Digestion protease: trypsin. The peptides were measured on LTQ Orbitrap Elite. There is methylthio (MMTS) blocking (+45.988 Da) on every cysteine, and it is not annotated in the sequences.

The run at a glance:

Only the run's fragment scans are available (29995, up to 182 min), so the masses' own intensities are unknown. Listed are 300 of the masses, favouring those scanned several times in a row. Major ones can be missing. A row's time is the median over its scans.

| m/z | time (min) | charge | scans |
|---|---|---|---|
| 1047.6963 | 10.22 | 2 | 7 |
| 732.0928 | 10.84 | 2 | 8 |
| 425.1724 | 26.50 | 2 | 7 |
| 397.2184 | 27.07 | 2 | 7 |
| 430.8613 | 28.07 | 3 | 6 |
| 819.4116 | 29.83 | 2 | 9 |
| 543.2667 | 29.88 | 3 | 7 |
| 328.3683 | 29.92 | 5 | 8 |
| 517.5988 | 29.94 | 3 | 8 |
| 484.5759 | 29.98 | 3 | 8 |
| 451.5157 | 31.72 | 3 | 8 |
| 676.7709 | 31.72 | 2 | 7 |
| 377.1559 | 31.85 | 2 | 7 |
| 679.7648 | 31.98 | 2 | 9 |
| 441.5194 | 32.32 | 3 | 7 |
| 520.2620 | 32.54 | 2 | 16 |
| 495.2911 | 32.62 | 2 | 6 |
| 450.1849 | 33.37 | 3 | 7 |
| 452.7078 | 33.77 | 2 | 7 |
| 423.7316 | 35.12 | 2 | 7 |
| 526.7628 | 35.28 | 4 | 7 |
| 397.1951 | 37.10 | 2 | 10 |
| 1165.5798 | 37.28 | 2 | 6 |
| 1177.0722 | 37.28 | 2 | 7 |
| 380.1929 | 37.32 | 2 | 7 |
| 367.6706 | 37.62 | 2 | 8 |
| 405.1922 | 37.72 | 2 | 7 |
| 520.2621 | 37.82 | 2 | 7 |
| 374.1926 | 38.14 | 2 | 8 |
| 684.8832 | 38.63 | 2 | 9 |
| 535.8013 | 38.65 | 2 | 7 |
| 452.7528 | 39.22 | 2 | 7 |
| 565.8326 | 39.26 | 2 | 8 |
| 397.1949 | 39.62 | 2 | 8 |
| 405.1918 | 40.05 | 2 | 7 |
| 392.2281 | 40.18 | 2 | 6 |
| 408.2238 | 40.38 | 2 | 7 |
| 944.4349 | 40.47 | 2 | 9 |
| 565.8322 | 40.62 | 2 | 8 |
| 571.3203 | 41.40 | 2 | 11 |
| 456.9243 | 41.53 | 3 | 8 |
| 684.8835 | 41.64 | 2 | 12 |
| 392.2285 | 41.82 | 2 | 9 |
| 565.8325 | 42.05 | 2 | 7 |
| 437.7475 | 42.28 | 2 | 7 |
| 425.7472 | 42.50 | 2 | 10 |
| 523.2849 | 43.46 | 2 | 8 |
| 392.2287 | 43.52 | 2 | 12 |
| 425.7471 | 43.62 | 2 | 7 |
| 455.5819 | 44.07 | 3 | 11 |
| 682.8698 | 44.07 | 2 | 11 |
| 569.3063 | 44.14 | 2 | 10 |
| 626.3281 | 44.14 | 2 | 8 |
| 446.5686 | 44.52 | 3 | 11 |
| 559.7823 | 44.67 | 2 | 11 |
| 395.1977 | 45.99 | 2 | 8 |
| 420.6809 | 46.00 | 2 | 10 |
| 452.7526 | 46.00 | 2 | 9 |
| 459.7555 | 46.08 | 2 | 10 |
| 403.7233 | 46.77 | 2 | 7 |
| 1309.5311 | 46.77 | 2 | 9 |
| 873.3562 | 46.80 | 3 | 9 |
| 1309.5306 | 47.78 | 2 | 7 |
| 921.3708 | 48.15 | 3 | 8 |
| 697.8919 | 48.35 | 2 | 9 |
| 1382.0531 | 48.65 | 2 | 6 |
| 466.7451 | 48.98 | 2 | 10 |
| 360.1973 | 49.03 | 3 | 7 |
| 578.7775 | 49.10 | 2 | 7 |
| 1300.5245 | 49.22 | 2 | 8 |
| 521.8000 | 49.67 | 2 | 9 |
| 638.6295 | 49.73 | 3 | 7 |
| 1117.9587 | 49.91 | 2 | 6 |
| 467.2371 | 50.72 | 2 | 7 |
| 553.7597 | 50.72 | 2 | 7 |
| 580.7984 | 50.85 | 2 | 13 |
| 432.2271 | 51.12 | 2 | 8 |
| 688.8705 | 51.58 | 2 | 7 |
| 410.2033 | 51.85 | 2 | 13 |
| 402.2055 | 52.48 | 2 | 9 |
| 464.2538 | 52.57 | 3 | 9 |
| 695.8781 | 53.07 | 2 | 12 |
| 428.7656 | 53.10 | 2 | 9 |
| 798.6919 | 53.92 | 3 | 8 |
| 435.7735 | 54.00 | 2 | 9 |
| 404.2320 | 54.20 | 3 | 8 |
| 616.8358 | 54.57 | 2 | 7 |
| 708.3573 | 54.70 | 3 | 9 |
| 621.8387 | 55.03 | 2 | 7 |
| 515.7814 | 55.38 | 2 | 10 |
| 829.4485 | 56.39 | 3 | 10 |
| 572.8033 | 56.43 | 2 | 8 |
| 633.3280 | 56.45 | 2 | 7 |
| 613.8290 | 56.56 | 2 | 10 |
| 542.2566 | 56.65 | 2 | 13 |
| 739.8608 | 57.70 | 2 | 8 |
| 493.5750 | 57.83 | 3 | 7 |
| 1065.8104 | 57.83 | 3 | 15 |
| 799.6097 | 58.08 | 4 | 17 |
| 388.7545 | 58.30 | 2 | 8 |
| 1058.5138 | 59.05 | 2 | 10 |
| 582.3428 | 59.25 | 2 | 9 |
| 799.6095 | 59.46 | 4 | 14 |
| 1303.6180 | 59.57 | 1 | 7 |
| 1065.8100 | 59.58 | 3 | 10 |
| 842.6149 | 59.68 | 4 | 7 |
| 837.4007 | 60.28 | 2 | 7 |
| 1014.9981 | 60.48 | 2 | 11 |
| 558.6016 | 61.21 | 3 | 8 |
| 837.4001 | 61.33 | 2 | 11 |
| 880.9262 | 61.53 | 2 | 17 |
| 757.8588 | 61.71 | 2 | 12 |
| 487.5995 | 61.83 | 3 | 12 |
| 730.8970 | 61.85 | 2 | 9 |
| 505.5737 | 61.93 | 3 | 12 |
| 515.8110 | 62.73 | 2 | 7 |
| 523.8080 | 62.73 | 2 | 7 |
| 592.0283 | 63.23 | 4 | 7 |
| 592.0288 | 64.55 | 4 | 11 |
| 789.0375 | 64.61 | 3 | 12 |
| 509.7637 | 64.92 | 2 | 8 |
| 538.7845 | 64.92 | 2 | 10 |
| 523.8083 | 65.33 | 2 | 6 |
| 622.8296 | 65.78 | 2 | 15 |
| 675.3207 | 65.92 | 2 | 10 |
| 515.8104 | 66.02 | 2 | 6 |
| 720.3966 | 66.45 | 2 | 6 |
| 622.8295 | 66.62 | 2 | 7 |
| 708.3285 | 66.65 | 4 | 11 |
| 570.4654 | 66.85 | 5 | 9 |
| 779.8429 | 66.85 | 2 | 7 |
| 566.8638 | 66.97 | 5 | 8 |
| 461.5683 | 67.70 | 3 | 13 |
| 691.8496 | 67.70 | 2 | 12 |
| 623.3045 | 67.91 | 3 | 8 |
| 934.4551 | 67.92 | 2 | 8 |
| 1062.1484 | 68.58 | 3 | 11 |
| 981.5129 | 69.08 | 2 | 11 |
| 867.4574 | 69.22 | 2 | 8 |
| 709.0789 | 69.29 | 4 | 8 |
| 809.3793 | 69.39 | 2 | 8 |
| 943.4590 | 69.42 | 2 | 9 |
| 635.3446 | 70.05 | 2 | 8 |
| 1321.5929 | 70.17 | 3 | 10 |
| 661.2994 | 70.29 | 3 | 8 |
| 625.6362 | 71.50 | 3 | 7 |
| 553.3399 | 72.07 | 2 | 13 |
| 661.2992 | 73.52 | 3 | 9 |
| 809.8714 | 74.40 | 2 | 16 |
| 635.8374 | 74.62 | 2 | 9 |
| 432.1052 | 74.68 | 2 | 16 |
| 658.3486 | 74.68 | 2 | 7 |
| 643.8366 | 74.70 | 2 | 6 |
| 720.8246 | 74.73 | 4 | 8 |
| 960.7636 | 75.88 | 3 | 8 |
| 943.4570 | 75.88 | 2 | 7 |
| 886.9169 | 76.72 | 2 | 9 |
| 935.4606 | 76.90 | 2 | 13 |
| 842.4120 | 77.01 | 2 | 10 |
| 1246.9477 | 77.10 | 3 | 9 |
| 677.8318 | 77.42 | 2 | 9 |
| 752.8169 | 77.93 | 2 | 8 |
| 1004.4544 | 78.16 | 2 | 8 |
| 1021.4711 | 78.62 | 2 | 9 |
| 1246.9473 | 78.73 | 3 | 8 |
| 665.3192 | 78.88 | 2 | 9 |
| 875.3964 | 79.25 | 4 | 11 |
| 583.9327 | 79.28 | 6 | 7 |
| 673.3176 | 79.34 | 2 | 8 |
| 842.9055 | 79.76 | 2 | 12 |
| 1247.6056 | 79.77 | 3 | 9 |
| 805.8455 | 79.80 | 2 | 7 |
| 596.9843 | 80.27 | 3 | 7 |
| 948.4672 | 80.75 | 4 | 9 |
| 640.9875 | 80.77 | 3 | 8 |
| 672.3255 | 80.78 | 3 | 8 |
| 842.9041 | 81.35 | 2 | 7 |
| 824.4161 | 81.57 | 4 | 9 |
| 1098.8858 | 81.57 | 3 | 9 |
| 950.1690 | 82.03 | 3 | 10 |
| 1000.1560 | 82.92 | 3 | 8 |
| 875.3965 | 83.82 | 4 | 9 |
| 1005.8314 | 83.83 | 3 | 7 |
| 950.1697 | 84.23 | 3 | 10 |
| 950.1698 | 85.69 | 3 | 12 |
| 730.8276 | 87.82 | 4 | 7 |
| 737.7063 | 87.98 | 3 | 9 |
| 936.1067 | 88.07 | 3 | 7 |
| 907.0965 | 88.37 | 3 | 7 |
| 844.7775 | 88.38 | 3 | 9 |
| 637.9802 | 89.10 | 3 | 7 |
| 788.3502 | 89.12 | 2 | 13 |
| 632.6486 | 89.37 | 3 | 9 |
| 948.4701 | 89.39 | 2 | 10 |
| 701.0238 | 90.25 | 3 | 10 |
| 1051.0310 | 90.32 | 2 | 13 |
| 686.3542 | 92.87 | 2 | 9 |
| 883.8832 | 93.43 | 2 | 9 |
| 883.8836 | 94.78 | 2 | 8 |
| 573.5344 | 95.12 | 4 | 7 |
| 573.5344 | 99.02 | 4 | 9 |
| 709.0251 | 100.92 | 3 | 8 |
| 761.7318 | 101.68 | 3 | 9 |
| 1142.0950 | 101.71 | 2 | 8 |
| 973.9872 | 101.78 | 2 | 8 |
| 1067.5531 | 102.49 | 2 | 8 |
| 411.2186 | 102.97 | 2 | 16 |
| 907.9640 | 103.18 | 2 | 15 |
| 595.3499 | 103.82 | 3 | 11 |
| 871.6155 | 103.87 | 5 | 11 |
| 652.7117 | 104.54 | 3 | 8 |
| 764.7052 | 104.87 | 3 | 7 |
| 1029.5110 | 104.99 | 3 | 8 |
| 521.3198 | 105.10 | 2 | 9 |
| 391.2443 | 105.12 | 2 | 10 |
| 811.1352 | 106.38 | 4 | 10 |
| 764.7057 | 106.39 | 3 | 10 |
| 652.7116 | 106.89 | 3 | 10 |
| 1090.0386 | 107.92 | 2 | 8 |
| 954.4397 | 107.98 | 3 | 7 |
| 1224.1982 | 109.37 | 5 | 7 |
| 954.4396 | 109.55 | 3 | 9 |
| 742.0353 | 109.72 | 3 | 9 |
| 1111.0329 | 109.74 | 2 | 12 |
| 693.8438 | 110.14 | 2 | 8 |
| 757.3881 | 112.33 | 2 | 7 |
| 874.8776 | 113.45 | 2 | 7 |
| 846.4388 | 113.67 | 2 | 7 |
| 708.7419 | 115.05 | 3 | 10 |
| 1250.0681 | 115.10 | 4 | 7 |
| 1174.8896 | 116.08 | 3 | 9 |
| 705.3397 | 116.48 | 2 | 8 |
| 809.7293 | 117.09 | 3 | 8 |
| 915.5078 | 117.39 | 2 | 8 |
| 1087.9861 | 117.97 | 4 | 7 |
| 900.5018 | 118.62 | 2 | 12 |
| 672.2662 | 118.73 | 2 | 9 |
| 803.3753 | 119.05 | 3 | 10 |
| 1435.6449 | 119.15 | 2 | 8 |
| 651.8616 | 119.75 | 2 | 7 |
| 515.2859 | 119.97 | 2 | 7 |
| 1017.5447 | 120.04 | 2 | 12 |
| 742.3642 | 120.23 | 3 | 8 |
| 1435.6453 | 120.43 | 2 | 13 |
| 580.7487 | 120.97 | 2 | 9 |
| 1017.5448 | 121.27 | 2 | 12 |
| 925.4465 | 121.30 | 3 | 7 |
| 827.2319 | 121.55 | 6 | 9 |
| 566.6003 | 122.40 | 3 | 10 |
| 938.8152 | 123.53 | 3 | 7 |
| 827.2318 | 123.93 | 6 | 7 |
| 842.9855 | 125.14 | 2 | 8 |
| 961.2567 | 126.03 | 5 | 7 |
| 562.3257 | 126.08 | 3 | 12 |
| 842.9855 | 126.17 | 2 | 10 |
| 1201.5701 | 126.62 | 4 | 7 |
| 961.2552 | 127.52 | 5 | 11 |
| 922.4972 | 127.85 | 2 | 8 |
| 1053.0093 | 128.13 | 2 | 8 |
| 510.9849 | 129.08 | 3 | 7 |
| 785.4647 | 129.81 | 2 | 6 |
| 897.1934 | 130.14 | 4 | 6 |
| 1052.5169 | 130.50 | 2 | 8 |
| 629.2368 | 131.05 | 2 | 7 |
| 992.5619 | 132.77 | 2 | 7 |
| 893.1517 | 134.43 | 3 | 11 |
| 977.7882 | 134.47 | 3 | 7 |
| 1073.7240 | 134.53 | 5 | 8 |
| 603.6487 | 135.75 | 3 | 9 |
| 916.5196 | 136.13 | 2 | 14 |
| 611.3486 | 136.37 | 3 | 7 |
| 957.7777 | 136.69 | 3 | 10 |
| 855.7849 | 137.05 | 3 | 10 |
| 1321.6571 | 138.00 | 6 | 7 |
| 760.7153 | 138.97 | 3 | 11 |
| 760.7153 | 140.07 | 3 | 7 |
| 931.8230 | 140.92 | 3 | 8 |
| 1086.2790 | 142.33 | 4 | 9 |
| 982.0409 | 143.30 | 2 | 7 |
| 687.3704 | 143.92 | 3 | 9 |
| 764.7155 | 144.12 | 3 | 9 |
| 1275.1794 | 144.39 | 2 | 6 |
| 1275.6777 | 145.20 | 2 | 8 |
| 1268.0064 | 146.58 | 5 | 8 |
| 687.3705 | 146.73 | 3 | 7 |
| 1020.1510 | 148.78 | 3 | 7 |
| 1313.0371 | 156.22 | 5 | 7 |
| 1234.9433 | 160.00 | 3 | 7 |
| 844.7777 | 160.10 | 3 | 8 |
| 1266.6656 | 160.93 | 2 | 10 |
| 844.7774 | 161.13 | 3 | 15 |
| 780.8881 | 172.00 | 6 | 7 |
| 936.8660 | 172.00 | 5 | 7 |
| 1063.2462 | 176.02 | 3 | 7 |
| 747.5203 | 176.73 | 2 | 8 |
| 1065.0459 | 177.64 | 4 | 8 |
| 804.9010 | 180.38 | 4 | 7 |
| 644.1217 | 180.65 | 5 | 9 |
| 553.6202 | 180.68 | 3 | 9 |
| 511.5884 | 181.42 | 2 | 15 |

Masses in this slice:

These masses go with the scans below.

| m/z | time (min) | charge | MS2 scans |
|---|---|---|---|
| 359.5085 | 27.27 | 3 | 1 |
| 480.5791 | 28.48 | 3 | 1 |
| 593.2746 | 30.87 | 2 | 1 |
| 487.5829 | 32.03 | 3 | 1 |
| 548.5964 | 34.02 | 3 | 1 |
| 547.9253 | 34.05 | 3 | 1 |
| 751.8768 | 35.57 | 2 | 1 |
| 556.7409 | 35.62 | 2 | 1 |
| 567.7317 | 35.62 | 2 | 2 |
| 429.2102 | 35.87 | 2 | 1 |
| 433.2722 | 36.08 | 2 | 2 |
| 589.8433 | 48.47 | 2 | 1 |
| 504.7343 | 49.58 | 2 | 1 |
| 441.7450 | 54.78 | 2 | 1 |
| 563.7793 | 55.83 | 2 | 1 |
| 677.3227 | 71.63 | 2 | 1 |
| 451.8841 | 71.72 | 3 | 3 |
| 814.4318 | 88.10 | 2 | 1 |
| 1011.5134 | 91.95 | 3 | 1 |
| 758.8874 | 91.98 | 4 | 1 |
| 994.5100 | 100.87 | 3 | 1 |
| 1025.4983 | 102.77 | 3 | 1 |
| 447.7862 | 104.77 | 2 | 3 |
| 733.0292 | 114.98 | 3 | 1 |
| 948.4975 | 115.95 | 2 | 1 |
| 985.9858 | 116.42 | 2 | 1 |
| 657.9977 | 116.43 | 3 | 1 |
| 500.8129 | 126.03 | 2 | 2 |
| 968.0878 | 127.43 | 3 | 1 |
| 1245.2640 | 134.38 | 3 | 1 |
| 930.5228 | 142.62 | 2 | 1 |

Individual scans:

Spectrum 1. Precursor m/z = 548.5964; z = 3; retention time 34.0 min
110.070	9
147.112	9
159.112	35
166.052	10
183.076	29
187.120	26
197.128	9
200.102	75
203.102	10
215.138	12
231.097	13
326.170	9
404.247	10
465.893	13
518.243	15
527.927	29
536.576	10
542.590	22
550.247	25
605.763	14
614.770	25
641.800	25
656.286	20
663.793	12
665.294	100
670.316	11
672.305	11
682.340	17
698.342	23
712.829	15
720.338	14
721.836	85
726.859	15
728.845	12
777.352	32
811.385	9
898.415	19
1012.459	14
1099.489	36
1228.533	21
Candidates, best first:
#1 AQITESNSEYDKEK picked at isotope +2 [99%]
Labelled peaks:
- y1, 147.112
- b2-NH3, 183.076
- internal-IT-H2O, 197.128
- b2, 200.102
- internal-TE-CO, 203.102
- internal-IT, 215.138
- internal-TE, 231.097
- y3, 404.247
- y9^2, 550.247
- y10-H2O^2, 605.763
- y10^2, 614.770
- y11-H2O^2, 656.286
- y11^2, 665.294
- y5, 682.340
- y12-H2O^2, 712.829
- y12^2, 721.836
- y13-NH3^2, 777.352
- y6, 811.385
- y7, 898.415
- y8, 1012.459
- y9, 1099.489
- y10, 1228.533

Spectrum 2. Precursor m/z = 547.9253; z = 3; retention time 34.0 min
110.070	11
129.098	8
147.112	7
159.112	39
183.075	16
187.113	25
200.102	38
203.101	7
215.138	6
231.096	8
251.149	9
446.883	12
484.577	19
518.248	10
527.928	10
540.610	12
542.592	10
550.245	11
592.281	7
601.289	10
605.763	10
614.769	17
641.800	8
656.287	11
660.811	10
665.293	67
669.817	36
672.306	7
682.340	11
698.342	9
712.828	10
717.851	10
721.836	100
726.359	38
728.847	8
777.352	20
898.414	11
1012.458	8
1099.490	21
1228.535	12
Candidates, best first:
#1 AQITESNSEYDKEK [99%]
Labelled peaks:
- y1, 147.112
- b2-NH3, 183.075
- b2, 200.102
- internal-TE-CO, 203.101
- internal-IT, 215.138
- internal-TE, 231.096
- y9^2, 550.245
- y10-H2O^2, 605.763
- y10^2, 614.769
- y11-H2O^2, 656.287
- y11^2, 665.293
- y5, 682.340
- y12-H2O^2, 712.828
- y12^2, 721.836
- y13-NH3^2, 777.352
- y7, 898.414
- y8, 1012.458
- y9, 1099.490
- y10, 1228.535

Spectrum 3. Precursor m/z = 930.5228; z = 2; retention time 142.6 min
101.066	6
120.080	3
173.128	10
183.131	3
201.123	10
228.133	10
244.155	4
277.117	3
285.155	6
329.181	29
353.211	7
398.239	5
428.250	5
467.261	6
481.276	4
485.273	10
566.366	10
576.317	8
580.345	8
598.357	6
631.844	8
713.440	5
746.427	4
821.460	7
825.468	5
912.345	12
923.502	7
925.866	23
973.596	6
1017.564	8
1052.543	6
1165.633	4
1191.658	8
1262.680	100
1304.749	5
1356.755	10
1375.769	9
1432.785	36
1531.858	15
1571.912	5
Candidates, best first:
#1 TVQVGLPLEYAISGWVK [90%]
Labelled peaks:
- a2, 173.128
- b2, 201.123
- internal-VQ, 228.133
- internal-QVG, 285.155
- b3, 329.181
- internal-QVGL, 398.239
- b4, 428.250
- b5-H2O, 467.261
- b5, 485.273
- y5, 576.317
- b6-H2O, 580.345
- b6, 598.357
- y11^2, 631.844
- y15-H2O^2, 821.460
- y8, 923.502
- y9, 1052.543
- y10, 1165.633
- y11, 1262.680
- y12, 1375.769
- y13, 1432.785
- y14, 1531.858

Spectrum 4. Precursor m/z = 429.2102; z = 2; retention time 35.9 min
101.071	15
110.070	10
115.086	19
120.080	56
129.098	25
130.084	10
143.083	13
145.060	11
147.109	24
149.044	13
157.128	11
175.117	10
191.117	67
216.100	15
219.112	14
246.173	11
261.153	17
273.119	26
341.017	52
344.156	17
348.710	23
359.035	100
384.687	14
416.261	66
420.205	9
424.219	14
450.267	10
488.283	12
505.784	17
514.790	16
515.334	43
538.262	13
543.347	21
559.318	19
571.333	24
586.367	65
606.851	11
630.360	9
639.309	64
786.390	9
Candidates, best first:
#1 AFTNYNK [99%]
Labelled peaks:
- immonium F, 120.080
- y1-NH3, 130.084
- a2, 191.117
- b2, 219.112
- y2, 261.153
- y6-H2O^2, 384.687
- p-H2O^2, 420.205
- y3, 424.219
- y4, 538.262
- y5, 639.309

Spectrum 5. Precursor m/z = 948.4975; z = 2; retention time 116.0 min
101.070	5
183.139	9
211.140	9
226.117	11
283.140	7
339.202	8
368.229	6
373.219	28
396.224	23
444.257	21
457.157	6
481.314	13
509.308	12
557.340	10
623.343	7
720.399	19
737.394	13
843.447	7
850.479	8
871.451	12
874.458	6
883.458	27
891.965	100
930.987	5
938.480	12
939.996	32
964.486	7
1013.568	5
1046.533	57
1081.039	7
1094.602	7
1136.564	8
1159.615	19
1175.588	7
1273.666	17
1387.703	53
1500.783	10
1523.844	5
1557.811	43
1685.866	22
Candidates, best first:
#1 LPQGINNIYYYLAPTR [90%]
Labelled peaks:
- immonium Q, 101.070
- internal-PQ, 226.117
- internal-PQG, 283.140
- b3, 339.202
- a4, 368.229
- y3, 373.219
- b4, 396.224
- y4, 444.257
- a5, 481.314
- b5, 509.308
- y5, 557.340
- y6, 720.399
- b7, 737.394
- b8, 850.479
- y7, 883.458
- y15^2, 891.965
- p-NH3^2, 939.996
- y8, 1046.533
- y9, 1159.615
- y10, 1273.666
- y11, 1387.703
- y12, 1500.783
- y13, 1557.811
- y14, 1685.866

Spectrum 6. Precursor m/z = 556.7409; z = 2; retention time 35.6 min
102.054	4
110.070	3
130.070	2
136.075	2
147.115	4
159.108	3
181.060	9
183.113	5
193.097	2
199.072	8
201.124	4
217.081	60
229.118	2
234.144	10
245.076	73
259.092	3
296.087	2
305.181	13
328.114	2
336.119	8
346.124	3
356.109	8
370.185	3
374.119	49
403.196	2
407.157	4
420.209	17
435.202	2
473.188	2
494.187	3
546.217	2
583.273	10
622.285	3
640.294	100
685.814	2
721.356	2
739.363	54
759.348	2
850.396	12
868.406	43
Candidates, best first:
#1 DEEVGYDASK [99%]
Labelled peaks:
- immonium E, 102.054
- immonium Y, 136.075
- y1, 147.115
- internal-EV-CO, 201.124
- a2, 217.081
- internal-EV, 229.118
- y2, 234.144
- b2, 245.076
- internal-EE, 259.092
- y3, 305.181
- internal-GYD, 336.119
- a3, 346.124
- b3-H2O, 356.109
- y7^2, 370.185
- b3, 374.119
- internal-GYDA, 407.157
- y4, 420.209
- b4, 473.188
- y5, 583.273
- y6-H2O, 622.285
- y6, 640.294
- y7-H2O, 721.356
- y7, 739.363
- y8-H2O, 850.396
- y8, 868.406

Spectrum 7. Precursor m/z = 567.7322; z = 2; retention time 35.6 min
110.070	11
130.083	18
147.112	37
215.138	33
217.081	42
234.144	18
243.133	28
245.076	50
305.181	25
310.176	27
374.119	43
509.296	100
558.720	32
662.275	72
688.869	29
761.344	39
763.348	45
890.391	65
Relative to scan 6, the neutral mass is about 21.98 Da heavier. Recurring here: that scan's b2, b3, y1, y2 and y3. Shifted by that mass: that scan's y6 to 662.275, y7 to 761.344, y8 to 890.391.
Candidates, best first:
#1 DEEVGYDASK with a sodium ion in place of a proton (+21.982 Da); the site is not settled [90%]
Labelled peaks:
- y1, 147.112
- a2, 217.081
- y2, 234.144
- b2, 245.076
- y3, 305.181
- b3, 374.119
- p-H2O^2, 558.720
- y6, 662.275
- y7, 761.344
- y8, 890.391

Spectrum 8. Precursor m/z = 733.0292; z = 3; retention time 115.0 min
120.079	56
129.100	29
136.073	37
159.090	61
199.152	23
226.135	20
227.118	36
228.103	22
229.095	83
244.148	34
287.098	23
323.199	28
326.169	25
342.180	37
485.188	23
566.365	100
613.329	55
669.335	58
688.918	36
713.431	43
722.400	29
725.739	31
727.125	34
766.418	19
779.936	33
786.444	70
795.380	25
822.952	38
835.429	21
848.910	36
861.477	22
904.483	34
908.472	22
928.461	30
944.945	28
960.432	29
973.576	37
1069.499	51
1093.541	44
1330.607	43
Candidates, best first:
#1 NNIAIDLINFGEQNEDHLK [60%]
Labelled peaks:
- immonium F, 120.079
- b2, 229.095
- b3, 342.180
- y16^2, 928.461
- y9, 1069.499
- y11, 1330.607

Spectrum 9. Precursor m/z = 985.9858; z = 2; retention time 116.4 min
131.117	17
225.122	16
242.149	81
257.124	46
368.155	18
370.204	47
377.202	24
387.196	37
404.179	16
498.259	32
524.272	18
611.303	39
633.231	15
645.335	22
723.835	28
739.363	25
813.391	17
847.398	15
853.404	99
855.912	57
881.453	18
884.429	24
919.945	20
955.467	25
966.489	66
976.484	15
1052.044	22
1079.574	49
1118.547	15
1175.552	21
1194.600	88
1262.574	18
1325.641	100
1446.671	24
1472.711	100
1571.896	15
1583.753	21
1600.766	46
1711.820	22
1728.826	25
Candidates, best first:
#1 LQQQFMDLINQSFTEK picked at isotope +1 [99%]
Labelled peaks:
- b2-NH3, 225.122
- b2, 242.149
- internal-QQ, 257.124
- b3, 370.204
- y3, 377.202
- y4, 524.272
- y5, 611.303
- b5, 645.335
- y6, 739.363
- y7, 853.404
- y14-H2O^2, 855.912
- y15-H2O^2, 919.945
- y8, 966.489
- p-H2O^2, 976.484
- y9, 1079.574
- y10, 1194.600
- y11, 1325.641
- y12, 1472.711
- y13-NH3, 1583.753
- y13, 1600.766
- y14, 1728.826

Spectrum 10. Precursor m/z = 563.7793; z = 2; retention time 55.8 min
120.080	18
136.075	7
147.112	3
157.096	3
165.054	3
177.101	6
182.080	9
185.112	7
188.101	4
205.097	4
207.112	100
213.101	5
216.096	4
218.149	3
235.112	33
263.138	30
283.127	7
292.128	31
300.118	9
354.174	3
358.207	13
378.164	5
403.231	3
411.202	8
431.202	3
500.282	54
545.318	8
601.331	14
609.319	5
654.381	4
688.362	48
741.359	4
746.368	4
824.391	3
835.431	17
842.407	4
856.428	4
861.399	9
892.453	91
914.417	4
Candidates, best first:
#1 SFGFSTPGQAK [99%]
Labelled peaks:
- immonium F, 120.080
- y1, 147.112
- internal-FG-CO, 177.101
- internal-FG, 205.097
- a2, 207.112
- y2, 218.149
- b3, 292.128
- y4, 403.231
- y5, 500.282
- y6, 601.331
- y7, 688.362
- y8, 835.431
- y9, 892.453

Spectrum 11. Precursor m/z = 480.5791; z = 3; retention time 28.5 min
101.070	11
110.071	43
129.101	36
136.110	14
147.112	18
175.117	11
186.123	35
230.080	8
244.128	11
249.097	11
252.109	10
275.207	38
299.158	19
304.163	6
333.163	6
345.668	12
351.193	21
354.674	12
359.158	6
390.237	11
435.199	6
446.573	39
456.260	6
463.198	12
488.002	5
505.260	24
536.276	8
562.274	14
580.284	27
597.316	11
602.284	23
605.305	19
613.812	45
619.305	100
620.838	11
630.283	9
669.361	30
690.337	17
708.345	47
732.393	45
Candidates, best first:
#1 NVHQTQINDDKK [99%]
Labelled peaks:
- immonium Q, 101.070
- immonium H, 110.071
- y1-H2O, 129.101
- y1, 147.112
- a2, 186.123
- y4-H2O^2, 244.128
- y2, 275.207
- b3-H2O, 333.163
- b6-H2O^2, 345.668
- b6^2, 354.674
- internal-DDK, 359.158
- y3, 390.237
- y4, 505.260
- y9-H2O^2, 536.276
- b5-H2O, 562.274
- b5, 580.284
- y5-NH3, 602.284
- y10-NH3^2, 605.305
- y10^2, 613.812
- y5, 619.305
- b6-H2O, 690.337
- b6, 708.345
- y6, 732.393

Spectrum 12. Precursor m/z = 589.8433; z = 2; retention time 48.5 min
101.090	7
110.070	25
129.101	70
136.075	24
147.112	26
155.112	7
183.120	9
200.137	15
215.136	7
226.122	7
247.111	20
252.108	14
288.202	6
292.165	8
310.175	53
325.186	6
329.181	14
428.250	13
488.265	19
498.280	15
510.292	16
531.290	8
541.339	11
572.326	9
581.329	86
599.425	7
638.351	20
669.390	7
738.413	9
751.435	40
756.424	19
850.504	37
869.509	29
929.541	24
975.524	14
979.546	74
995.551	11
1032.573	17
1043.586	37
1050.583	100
Candidates, best first:
#1 KAEVIQSIYK [99%]
Labelled peaks:
- y1-H2O, 129.101
- immonium Y, 136.075
- y1, 147.112
- b2, 200.137
- y2-H2O, 292.165
- y2, 310.175
- b3, 329.181
- b4, 428.250
- y4, 510.292
- b5, 541.339
- p-NH3^2, 581.329
- y5, 638.351
- b6, 669.390
- b7-H2O, 738.413
- y6, 751.435
- b7, 756.424
- y7, 850.504
- b8, 869.509
- y8, 979.546
- b9, 1032.573
- y9, 1050.583

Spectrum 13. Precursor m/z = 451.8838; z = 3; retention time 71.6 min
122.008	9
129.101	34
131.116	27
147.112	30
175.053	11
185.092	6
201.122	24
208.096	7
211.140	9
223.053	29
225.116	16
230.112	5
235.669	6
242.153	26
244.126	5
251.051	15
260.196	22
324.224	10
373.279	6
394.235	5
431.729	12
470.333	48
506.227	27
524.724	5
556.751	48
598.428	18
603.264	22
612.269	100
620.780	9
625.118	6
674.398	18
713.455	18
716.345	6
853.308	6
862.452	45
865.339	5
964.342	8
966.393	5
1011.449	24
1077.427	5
Candidates, best first:
#1 LQTCCDKPLLK [99%]
Labelled peaks:
- y1-H2O, 129.101
- y1, 147.112
- internal-QT, 230.112
- y4^2, 235.669
- internal-TC, 251.051
- y2, 260.196
- y3, 373.279
- y7^2, 431.729
- y4, 470.333
- y8^2, 506.227
- y9^2, 556.751
- y5, 598.428
- y10-NH3^2, 612.269
- y10^2, 620.780
- y6, 713.455
- y7, 862.452
- b8-NH3, 964.342
- y8, 1011.449
- b9-NH3, 1077.427

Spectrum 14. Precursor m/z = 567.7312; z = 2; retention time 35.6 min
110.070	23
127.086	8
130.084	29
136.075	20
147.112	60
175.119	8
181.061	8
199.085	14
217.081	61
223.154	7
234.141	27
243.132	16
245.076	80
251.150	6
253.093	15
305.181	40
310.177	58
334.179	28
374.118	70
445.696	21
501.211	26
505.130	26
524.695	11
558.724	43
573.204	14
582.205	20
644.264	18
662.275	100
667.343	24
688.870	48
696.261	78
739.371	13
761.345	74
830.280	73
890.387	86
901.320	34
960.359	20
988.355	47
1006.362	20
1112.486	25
The same precursor as scan 7 and at about the same time. The peaks in common include scan 7's b2, b3, y1, y2, y3, y6, y7 and y8.
Candidates, best first:
#1 DEEVGYDASK plus a sodium ion in place of a proton (+21.982 Da), site not determined [90%]
Labelled peaks:
- y1-NH3, 130.084
- immonium Y, 136.075
- y1, 147.112
- a2, 217.081
- y2, 234.141
- b2, 245.076
- y3, 305.181
- b3, 374.118
- y8^2, 445.696
- y9-H2O^2, 501.211
- p-H2O^2, 558.724
- y6-H2O, 644.264
- y6, 662.275
- y7, 761.345
- b7, 830.280
- y8, 890.387
- b8, 901.320
- a9, 960.359
- b9, 988.355

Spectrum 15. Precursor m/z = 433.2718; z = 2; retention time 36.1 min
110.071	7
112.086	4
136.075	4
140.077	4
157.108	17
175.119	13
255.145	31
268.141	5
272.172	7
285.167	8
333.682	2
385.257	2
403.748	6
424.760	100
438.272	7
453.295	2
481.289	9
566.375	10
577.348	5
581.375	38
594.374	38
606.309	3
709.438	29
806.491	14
Candidates, best first:
#1 RQPVLPR [98%]
Labelled peaks:
- immonium R-NH3, 112.086
- y1-H2O, 157.108
- y1, 175.119
- y2-NH3, 255.145
- b2-NH3, 268.141
- y2, 272.172
- b2, 285.167
- y3, 385.257
- p-NH3^2, 424.760
- internal-QPVL, 438.272
- a4, 453.295
- b4, 481.289
- a5, 566.375
- b5-NH3, 577.348
- y5, 581.375
- b5, 594.374
- y6, 709.438

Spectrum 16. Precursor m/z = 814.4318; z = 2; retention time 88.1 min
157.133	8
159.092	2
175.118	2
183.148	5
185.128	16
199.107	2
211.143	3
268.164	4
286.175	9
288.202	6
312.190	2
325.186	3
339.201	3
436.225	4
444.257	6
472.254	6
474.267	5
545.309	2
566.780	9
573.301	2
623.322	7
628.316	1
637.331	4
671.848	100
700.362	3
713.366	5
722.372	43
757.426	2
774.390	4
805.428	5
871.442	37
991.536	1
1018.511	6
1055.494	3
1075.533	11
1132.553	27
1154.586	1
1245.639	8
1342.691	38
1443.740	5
Candidates, best first:
#1 AITPLGGFPHYGEIR [99%]
Labelled peaks:
- a2, 157.133
- y1, 175.118
- internal-PL-CO, 183.148
- b2, 185.128
- internal-TP, 199.107
- internal-PL, 211.143
- b3-H2O, 268.164
- b3, 286.175
- y2, 288.202
- internal-ITP, 312.190
- internal-PLGG, 325.186
- y7^2, 436.225
- internal-PLGGF, 472.254
- y4, 474.267
- y10^2, 566.780
- y11^2, 623.322
- y5, 637.331
- y12^2, 671.848
- y13-H2O^2, 713.366
- y13^2, 722.372
- b8, 757.426
- y6, 774.390
- p-H2O^2, 805.428
- y7, 871.442
- b10, 991.536
- y8, 1018.511
- y9, 1075.533
- y10, 1132.553
- y11, 1245.639
- y12, 1342.691
- y13, 1443.740

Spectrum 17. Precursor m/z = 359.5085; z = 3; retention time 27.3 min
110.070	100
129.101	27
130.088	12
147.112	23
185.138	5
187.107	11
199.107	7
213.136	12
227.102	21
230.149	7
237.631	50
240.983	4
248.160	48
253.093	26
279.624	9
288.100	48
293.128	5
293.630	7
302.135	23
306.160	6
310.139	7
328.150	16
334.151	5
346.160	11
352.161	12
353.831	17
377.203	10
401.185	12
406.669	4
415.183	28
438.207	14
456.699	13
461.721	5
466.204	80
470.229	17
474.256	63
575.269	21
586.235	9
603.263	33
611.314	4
Candidates, best first:
#1 HDVNHPETK [99%]
Labelled peaks:
- immonium H, 110.070
- y1-H2O, 129.101
- y1-NH3, 130.088
- y1, 147.112
- internal-PE-CO, 199.107
- internal-PE, 227.102
- y2-H2O, 230.149
- y4^2, 237.631
- y2, 248.160
- b2, 253.093
- b5-H2O^2, 293.128
- b5^2, 302.135
- y5^2, 306.160
- internal-PET-H2O, 310.139
- internal-PET, 328.150
- b3-H2O, 334.151
- b3, 352.161
- p-NH3^3, 353.831
- y3, 377.203
- b7-NH3^2, 406.669
- b7^2, 415.183
- a4, 438.207
- b8-H2O^2, 456.699
- b4, 466.204
- y8^2, 470.229
- y4, 474.256
- a5, 575.269
- b5-NH3, 586.235
- b5, 603.263
- y5, 611.314

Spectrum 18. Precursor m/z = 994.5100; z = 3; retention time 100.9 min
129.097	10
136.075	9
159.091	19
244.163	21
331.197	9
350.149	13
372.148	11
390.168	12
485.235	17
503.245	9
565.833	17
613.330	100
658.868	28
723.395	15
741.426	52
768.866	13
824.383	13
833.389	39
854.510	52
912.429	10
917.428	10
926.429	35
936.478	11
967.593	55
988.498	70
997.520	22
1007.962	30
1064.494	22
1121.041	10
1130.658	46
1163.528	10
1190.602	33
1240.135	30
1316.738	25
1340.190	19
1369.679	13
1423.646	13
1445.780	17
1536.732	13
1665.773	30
Candidates, best first: none found

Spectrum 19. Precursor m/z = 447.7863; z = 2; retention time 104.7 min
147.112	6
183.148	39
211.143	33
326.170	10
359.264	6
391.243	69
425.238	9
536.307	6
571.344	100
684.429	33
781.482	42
Candidates, best first:
#1 LPLPDLVK [99%]
Labelled peaks:
- y1, 147.112
- a2, 183.148
- b2, 211.143
- internal-LPD, 326.170
- y3, 359.264
- y7^2, 391.243
- internal-PDLV, 425.238
- b5, 536.307
- y5, 571.344
- y6, 684.429
- y7, 781.482

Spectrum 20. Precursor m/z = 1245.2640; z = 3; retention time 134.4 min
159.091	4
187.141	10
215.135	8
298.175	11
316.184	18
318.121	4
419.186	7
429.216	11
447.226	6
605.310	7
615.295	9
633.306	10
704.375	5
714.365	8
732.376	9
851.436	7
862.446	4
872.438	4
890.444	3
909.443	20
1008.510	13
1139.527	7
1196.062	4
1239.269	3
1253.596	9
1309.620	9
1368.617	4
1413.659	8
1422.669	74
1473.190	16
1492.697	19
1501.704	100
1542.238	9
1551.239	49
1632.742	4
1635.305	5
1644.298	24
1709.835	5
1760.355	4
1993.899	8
Candidates, best first:
#1 TLTMWVGTPEGGILHFPTYTYEN[+0.9840]MVGGGNANLYK picked at isotope +1 [20%]
#2 TLTMWVGTPEGGILHFPTYTYENMVGGGN[+0.9840]ANLYK picked at isotope +1 [15%]
#3 TLTMWVGTPEGGILHFPTYTYENMVGGGNAN[+0.9840]LYK picked at isotope +1 [15%]
Labelled peaks, taking the likeliest candidate:
- immonium W, 159.091
- a2, 187.141
- b3-H2O, 298.175
- b3, 316.184
- b4-H2O, 429.216
- b4, 447.226
- a5, 605.310
- b5-H2O, 615.295
- b5, 633.306
- a6, 704.375
- b6-H2O, 714.365
- b6, 732.376
- a8, 862.446
- b8-H2O, 872.438
- b8, 890.444
- y26-NH3^2, 1413.659
- y28-NH3^2, 1492.697
- y29-NH3^2, 1542.238

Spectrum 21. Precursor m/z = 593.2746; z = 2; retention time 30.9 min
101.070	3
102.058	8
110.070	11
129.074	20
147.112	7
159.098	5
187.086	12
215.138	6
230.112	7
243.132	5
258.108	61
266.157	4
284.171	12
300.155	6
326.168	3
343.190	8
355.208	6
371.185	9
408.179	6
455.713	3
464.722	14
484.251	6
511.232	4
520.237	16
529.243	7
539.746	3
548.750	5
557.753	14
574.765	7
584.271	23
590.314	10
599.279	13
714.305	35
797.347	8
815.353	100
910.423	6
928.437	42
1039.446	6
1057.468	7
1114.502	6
Candidates, best first:
#1 AGELTDDEAHK [99%]
Labelled peaks:
- a2, 101.070
- immonium H, 110.070
- y1, 147.112
- internal-LT, 215.138
- a3, 230.112
- internal-EL, 243.132
- b3, 258.108
- y2, 284.171
- internal-GEL, 300.155
- y3, 355.208
- y7^2, 408.179
- y8-H2O^2, 455.713
- y8^2, 464.722
- y4, 484.251
- y9-H2O^2, 520.237
- y9^2, 529.243
- y10-H2O^2, 548.750
- y10^2, 557.753
- p-H2O^2, 584.271
- y5, 599.279
- y6, 714.305
- y7-H2O, 797.347
- y7, 815.353
- y8-H2O, 910.423
- y8, 928.437
- y10, 1114.502

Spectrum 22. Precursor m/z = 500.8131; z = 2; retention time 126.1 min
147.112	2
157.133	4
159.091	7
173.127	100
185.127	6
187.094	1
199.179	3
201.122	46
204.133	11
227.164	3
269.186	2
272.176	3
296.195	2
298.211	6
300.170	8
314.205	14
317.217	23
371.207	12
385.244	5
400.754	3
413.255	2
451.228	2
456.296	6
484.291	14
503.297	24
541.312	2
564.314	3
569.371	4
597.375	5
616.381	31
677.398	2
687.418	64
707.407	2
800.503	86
Candidates, best first:
#1 SLLALWLGK [99%]
Labelled peaks:
- y1, 147.112
- internal-LA-CO, 157.133
- immonium W, 159.091
- a2, 173.127
- internal-LA, 185.127
- b2, 201.122
- y2, 204.133
- internal-LW-CO, 272.176
- b3-H2O, 296.195
- internal-LLA, 298.211
- internal-LW, 300.170
- b3, 314.205
- y3, 317.217
- internal-ALW, 371.207
- b4, 385.244
- y7^2, 400.754
- internal-LWL, 413.255
- internal-LALW, 484.291
- y4, 503.297
- y5, 616.381
- y6, 687.418
- y7, 800.503

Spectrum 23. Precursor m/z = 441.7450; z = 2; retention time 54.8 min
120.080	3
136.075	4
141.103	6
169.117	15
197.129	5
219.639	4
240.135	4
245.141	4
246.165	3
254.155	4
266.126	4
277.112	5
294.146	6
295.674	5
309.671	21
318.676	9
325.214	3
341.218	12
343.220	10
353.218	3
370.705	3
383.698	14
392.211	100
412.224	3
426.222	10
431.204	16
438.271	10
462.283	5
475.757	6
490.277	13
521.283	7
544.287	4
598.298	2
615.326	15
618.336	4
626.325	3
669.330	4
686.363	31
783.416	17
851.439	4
Candidates, best first:
#1 VPAAIHQF [99%]
Labelled peaks:
- immonium F, 120.080
- b2, 197.129
- internal-PAA, 240.135
- internal-HQ, 266.126
- y2, 294.146
- internal-PAAI, 353.218
- y7-NH3^2, 383.698
- y7^2, 392.211
- y3, 431.204
- internal-PAAIH, 490.277
- y4, 544.287
- y5-NH3, 598.298
- y5, 615.326
- internal-PAAIHQ, 618.336
- y6-NH3, 669.330
- y6, 686.363
- y7, 783.416

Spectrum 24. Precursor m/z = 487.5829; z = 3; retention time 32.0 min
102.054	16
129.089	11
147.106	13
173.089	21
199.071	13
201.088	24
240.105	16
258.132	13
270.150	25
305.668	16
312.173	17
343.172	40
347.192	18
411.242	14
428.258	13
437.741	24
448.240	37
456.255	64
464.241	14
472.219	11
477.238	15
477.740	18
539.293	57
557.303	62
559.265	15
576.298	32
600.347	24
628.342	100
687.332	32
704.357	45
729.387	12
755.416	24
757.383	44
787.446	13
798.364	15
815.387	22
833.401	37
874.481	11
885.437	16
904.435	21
Candidates, best first:
#1 RGELTAEQQTAEK [95%]
#2 RGELTAEQQATEK [5%]
Labelled peaks, taking the likeliest candidate:
- immonium E, 102.054
- internal-AE, 201.088
- b5-H2O^2, 270.150
- b6-H2O^2, 305.668
- b3, 343.172
- y3, 347.192
- a4, 428.258
- y4, 448.240
- b4, 456.255
- b5-H2O, 539.293
- b5, 557.303
- y5, 576.298
- a6, 600.347
- b6, 628.342
- y6-NH3, 687.332
- y6, 704.357
- a7, 729.387
- b7, 757.383
- y7-H2O, 815.387
- y7, 833.401
- b8, 885.437
- y8, 904.435

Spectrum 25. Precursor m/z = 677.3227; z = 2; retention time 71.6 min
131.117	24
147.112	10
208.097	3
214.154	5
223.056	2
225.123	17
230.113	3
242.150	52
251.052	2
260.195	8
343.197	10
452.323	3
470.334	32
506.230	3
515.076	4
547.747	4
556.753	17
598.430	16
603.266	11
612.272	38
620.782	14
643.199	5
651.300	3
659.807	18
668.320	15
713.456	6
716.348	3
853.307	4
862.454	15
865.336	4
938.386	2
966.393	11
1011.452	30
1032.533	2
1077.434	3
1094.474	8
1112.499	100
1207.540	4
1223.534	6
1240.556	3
Same neutral mass as scan 13, in a different charge state and at about the same time. The peaks in common include scan 13's y4, y5, y6, y7, y8, y8^2, y9^2 and y10^2.
Candidates, best first:
#1 LQTCCDKPLLK [99%]
Labelled peaks:
- y1, 147.112
- a2, 214.154
- internal-TC-CO, 223.056
- b2-NH3, 225.123
- internal-QT, 230.113
- b2, 242.150
- internal-TC, 251.052
- y2, 260.195
- b3, 343.197
- y4-H2O, 452.323
- y4, 470.334
- y8^2, 506.230
- internal-TCCD, 515.076
- y9-H2O^2, 547.747
- y9^2, 556.753
- y5, 598.430
- y10-NH3^2, 612.272
- y10^2, 620.782
- p-H2O^2, 668.320
- y6, 713.456
- y7, 862.454
- y8, 1011.452
- b9-NH3, 1077.434
- y9, 1112.499
- b10, 1207.540
- y10-NH3, 1223.534
- y10, 1240.556

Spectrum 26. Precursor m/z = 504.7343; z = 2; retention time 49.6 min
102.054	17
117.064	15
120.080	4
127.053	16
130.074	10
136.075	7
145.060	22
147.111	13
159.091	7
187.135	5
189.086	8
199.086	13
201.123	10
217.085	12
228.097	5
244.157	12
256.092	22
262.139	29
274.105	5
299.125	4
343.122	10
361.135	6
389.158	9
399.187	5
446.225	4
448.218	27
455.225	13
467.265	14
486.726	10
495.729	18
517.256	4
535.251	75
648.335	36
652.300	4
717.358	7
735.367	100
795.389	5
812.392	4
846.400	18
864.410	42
Candidates, best first:
#1 GSESLSWDK [99%]
Labelled peaks:
- immonium E, 102.054
- a2, 117.064
- b2, 145.060
- y1, 147.111
- immonium W, 159.091
- internal-SL, 201.123
- b3-H2O, 256.092
- y2, 262.139
- b3, 274.105
- b4-H2O, 343.122
- b4, 361.135
- y3, 448.218
- p-H2O^2, 495.729
- y4, 535.251
- y5, 648.335
- y6-H2O, 717.358
- y6, 735.367
- y7-H2O, 846.400
- y7, 864.410

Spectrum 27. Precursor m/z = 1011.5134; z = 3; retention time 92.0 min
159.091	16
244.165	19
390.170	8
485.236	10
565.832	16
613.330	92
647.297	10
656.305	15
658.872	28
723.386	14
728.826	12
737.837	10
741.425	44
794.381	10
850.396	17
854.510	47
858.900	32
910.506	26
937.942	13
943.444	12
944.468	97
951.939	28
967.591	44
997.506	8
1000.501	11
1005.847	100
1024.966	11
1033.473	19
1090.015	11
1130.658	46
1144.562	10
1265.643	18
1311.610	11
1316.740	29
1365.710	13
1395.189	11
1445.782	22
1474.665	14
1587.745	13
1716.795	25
Candidates, best first: unassigned

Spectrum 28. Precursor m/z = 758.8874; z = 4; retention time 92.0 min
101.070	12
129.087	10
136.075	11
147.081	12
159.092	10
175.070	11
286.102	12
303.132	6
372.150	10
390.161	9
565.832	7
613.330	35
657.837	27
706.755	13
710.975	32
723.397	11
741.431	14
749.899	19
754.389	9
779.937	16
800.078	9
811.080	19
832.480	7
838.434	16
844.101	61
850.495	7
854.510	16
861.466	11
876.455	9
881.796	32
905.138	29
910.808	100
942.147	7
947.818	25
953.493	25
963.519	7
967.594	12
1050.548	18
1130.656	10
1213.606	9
Candidates, best first:
#1 SSQSLLDSDGK[+114.0317]TYLNWLLQRPGQSPK [25%]
Labelled peaks:
- immonium Q, 101.070
- immonium Y, 136.075
- immonium W, 159.092
- b2, 175.070
- b3-NH3, 286.102
- b3, 303.132
- b4-H2O, 372.150
- b4, 390.161
- y6, 613.330
- p-H2O^4, 754.389
- y21^3, 844.101
- y22^3, 881.796
- y23^3, 910.808
- y24^3, 953.493

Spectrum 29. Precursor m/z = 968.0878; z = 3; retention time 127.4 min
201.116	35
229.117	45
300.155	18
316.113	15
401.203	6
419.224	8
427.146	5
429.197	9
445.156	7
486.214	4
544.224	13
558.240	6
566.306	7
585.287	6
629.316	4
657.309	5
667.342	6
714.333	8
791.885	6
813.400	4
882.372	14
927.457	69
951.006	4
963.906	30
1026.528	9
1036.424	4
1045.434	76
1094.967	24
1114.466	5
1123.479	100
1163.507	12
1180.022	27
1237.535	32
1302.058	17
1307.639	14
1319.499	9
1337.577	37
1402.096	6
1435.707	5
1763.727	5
Candidates, best first:
#1 VEAEDVGVYYCAHNLELPYTFGGGTK, carrying an aluminium ion in place of three protons (+23.958 Da) at an undetermined site [40%]
Labelled peaks:
- b2, 229.117
- b3, 300.155
- internal-AED, 316.113
- a4, 401.203
- y5, 419.224
- b4, 429.197
- internal-EAED, 445.156
- b5, 544.224
- y7, 667.342
- y9, 927.457
- y21^2, 1180.022
- y22^2, 1237.535
- y23^2, 1302.058
- y24^2, 1337.577
- y25^2, 1402.096

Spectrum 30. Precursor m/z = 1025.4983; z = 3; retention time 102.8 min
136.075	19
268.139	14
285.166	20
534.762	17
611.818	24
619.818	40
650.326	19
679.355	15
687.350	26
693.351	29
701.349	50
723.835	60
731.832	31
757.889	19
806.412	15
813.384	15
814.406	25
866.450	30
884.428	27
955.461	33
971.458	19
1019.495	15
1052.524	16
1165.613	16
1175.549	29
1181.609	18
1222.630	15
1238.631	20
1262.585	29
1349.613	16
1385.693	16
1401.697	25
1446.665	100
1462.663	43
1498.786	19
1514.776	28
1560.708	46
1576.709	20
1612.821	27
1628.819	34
Candidates, best first:
#1 QRPGQGLEWIGMIHPNSGSSNYNEKFK [60%]
Labelled peaks:
- immonium Y, 136.075
- b2-NH3, 268.139
- b2, 285.166
- b11^2, 611.818
- b8, 866.450
- b18-NH3^2, 971.458
- p-H2O^3, 1019.495
- b9, 1052.524
- b10, 1165.613
- b11, 1222.630
- b23^2, 1262.585

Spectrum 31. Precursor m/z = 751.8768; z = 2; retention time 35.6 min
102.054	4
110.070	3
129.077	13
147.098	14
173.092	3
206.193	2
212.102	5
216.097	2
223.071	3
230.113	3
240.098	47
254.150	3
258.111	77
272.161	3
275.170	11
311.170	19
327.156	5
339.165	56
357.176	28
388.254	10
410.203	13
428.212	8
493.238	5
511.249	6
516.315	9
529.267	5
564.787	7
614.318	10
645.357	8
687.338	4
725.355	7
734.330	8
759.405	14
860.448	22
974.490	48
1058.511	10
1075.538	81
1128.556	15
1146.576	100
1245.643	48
Candidates, best first:
#1 EQVATNTNEQIQK [99%]
Labelled peaks:
- a1, 102.054
- internal-AT, 173.092
- internal-TN, 216.097
- a2, 230.113
- b2-H2O, 240.098
- internal-VAT-H2O, 254.150
- b2, 258.111
- internal-VAT, 272.161
- y2, 275.170
- b3-H2O, 339.165
- b3, 357.176
- y3, 388.254
- b4-H2O, 410.203
- b4, 428.212
- b5-H2O, 511.249
- y4, 516.315
- b5, 529.267
- y10-H2O^2, 564.787
- y11-H2O^2, 614.318
- y5, 645.357
- y6, 759.405
- y7, 860.448
- y8, 974.490
- y9-NH3, 1058.511
- y9, 1075.538
- y10-H2O, 1128.556
- y10, 1146.576
- y11, 1245.643

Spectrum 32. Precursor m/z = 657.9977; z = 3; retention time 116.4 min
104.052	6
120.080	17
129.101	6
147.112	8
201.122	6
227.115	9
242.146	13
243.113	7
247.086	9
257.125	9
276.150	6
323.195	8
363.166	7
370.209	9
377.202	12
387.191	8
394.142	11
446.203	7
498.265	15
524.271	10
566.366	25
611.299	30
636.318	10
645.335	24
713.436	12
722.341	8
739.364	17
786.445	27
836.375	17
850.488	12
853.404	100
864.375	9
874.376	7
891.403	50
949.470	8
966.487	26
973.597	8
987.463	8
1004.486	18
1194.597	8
Candidates, best first:
#1 LQQQFMDLINQSFTEK picked at isotope +2 [99%]
Labelled peaks:
- immonium M, 104.052
- immonium F, 120.080
- y1-H2O, 129.101
- y1, 147.112
- b2, 242.146
- internal-QQ, 257.125
- y2, 276.150
- internal-QSF, 363.166
- b3, 370.209
- y3, 377.202
- internal-FMD, 394.142
- b4, 498.265
- y4, 524.271
- y5, 611.299
- b5, 645.335
- y6-NH3, 722.341
- y6, 739.364
- y7-NH3, 836.375
- y7, 853.404
- b7-NH3, 874.376
- b7, 891.403
- y8-NH3, 949.470
- y8, 966.487
- b8-NH3, 987.463
- b8, 1004.486
- y10, 1194.597

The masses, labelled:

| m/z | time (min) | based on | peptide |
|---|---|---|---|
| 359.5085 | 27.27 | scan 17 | HDVNHPETK |
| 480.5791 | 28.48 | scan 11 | NVHQTQINDDKK |
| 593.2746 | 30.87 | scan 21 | AGELTDDEAHK |
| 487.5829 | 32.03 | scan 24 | RGELTAEQQTAEK |
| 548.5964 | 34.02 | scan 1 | AQITESNSEYDKEK picked at isotope +2 |
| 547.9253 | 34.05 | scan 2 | AQITESNSEYDKEK |
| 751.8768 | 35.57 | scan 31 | EQVATNTNEQIQK |
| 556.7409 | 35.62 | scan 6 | DEEVGYDASK |
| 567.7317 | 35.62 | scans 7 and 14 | DEEVGYDASK plus a sodium ion in place of a proton (+21.982 Da), site not determined |
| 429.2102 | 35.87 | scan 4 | AFTNYNK |
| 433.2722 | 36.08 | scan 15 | RQPVLPR |
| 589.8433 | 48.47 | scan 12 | KAEVIQSIYK |
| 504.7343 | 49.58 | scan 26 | GSESLSWDK |
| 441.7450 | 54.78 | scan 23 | VPAAIHQF |
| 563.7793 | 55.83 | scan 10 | SFGFSTPGQAK |
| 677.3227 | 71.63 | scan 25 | LQTCCDKPLLK |
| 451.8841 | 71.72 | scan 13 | LQTCCDKPLLK |
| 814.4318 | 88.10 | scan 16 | AITPLGGFPHYGEIR |
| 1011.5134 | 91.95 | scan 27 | unassigned |
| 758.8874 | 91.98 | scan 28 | SSQSLLDSDGK[+114.0317]TYLNWLLQRPGQSPK (only a guess) |
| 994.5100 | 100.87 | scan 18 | unassigned |
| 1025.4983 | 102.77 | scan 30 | QRPGQGLEWIGMIHPNSGSSNYNEKFK (uncertain) |
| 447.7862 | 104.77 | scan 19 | LPLPDLVK |
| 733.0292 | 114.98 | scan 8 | NNIAIDLINFGEQNEDHLK (uncertain) |
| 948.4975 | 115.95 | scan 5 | LPQGINNIYYYLAPTR |
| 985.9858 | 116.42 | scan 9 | LQQQFMDLINQSFTEK picked at isotope +1 |
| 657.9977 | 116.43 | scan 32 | LQQQFMDLINQSFTEK picked at isotope +2 |
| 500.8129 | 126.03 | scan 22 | SLLALWLGK |
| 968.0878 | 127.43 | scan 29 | VEAEDVGVYYCAHNLELPYTFGGGTK and an aluminium ion in place of three protons (+23.958 Da), position not fixed by the fragments (only a guess) |
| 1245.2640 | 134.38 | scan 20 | TLTMWVGTPEGGILHFPTYTYEN[+0.9840]MVGGGNANLYK picked at isotope +1 (only a guess) |
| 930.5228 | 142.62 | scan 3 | TVQVGLPLEYAISGWVK |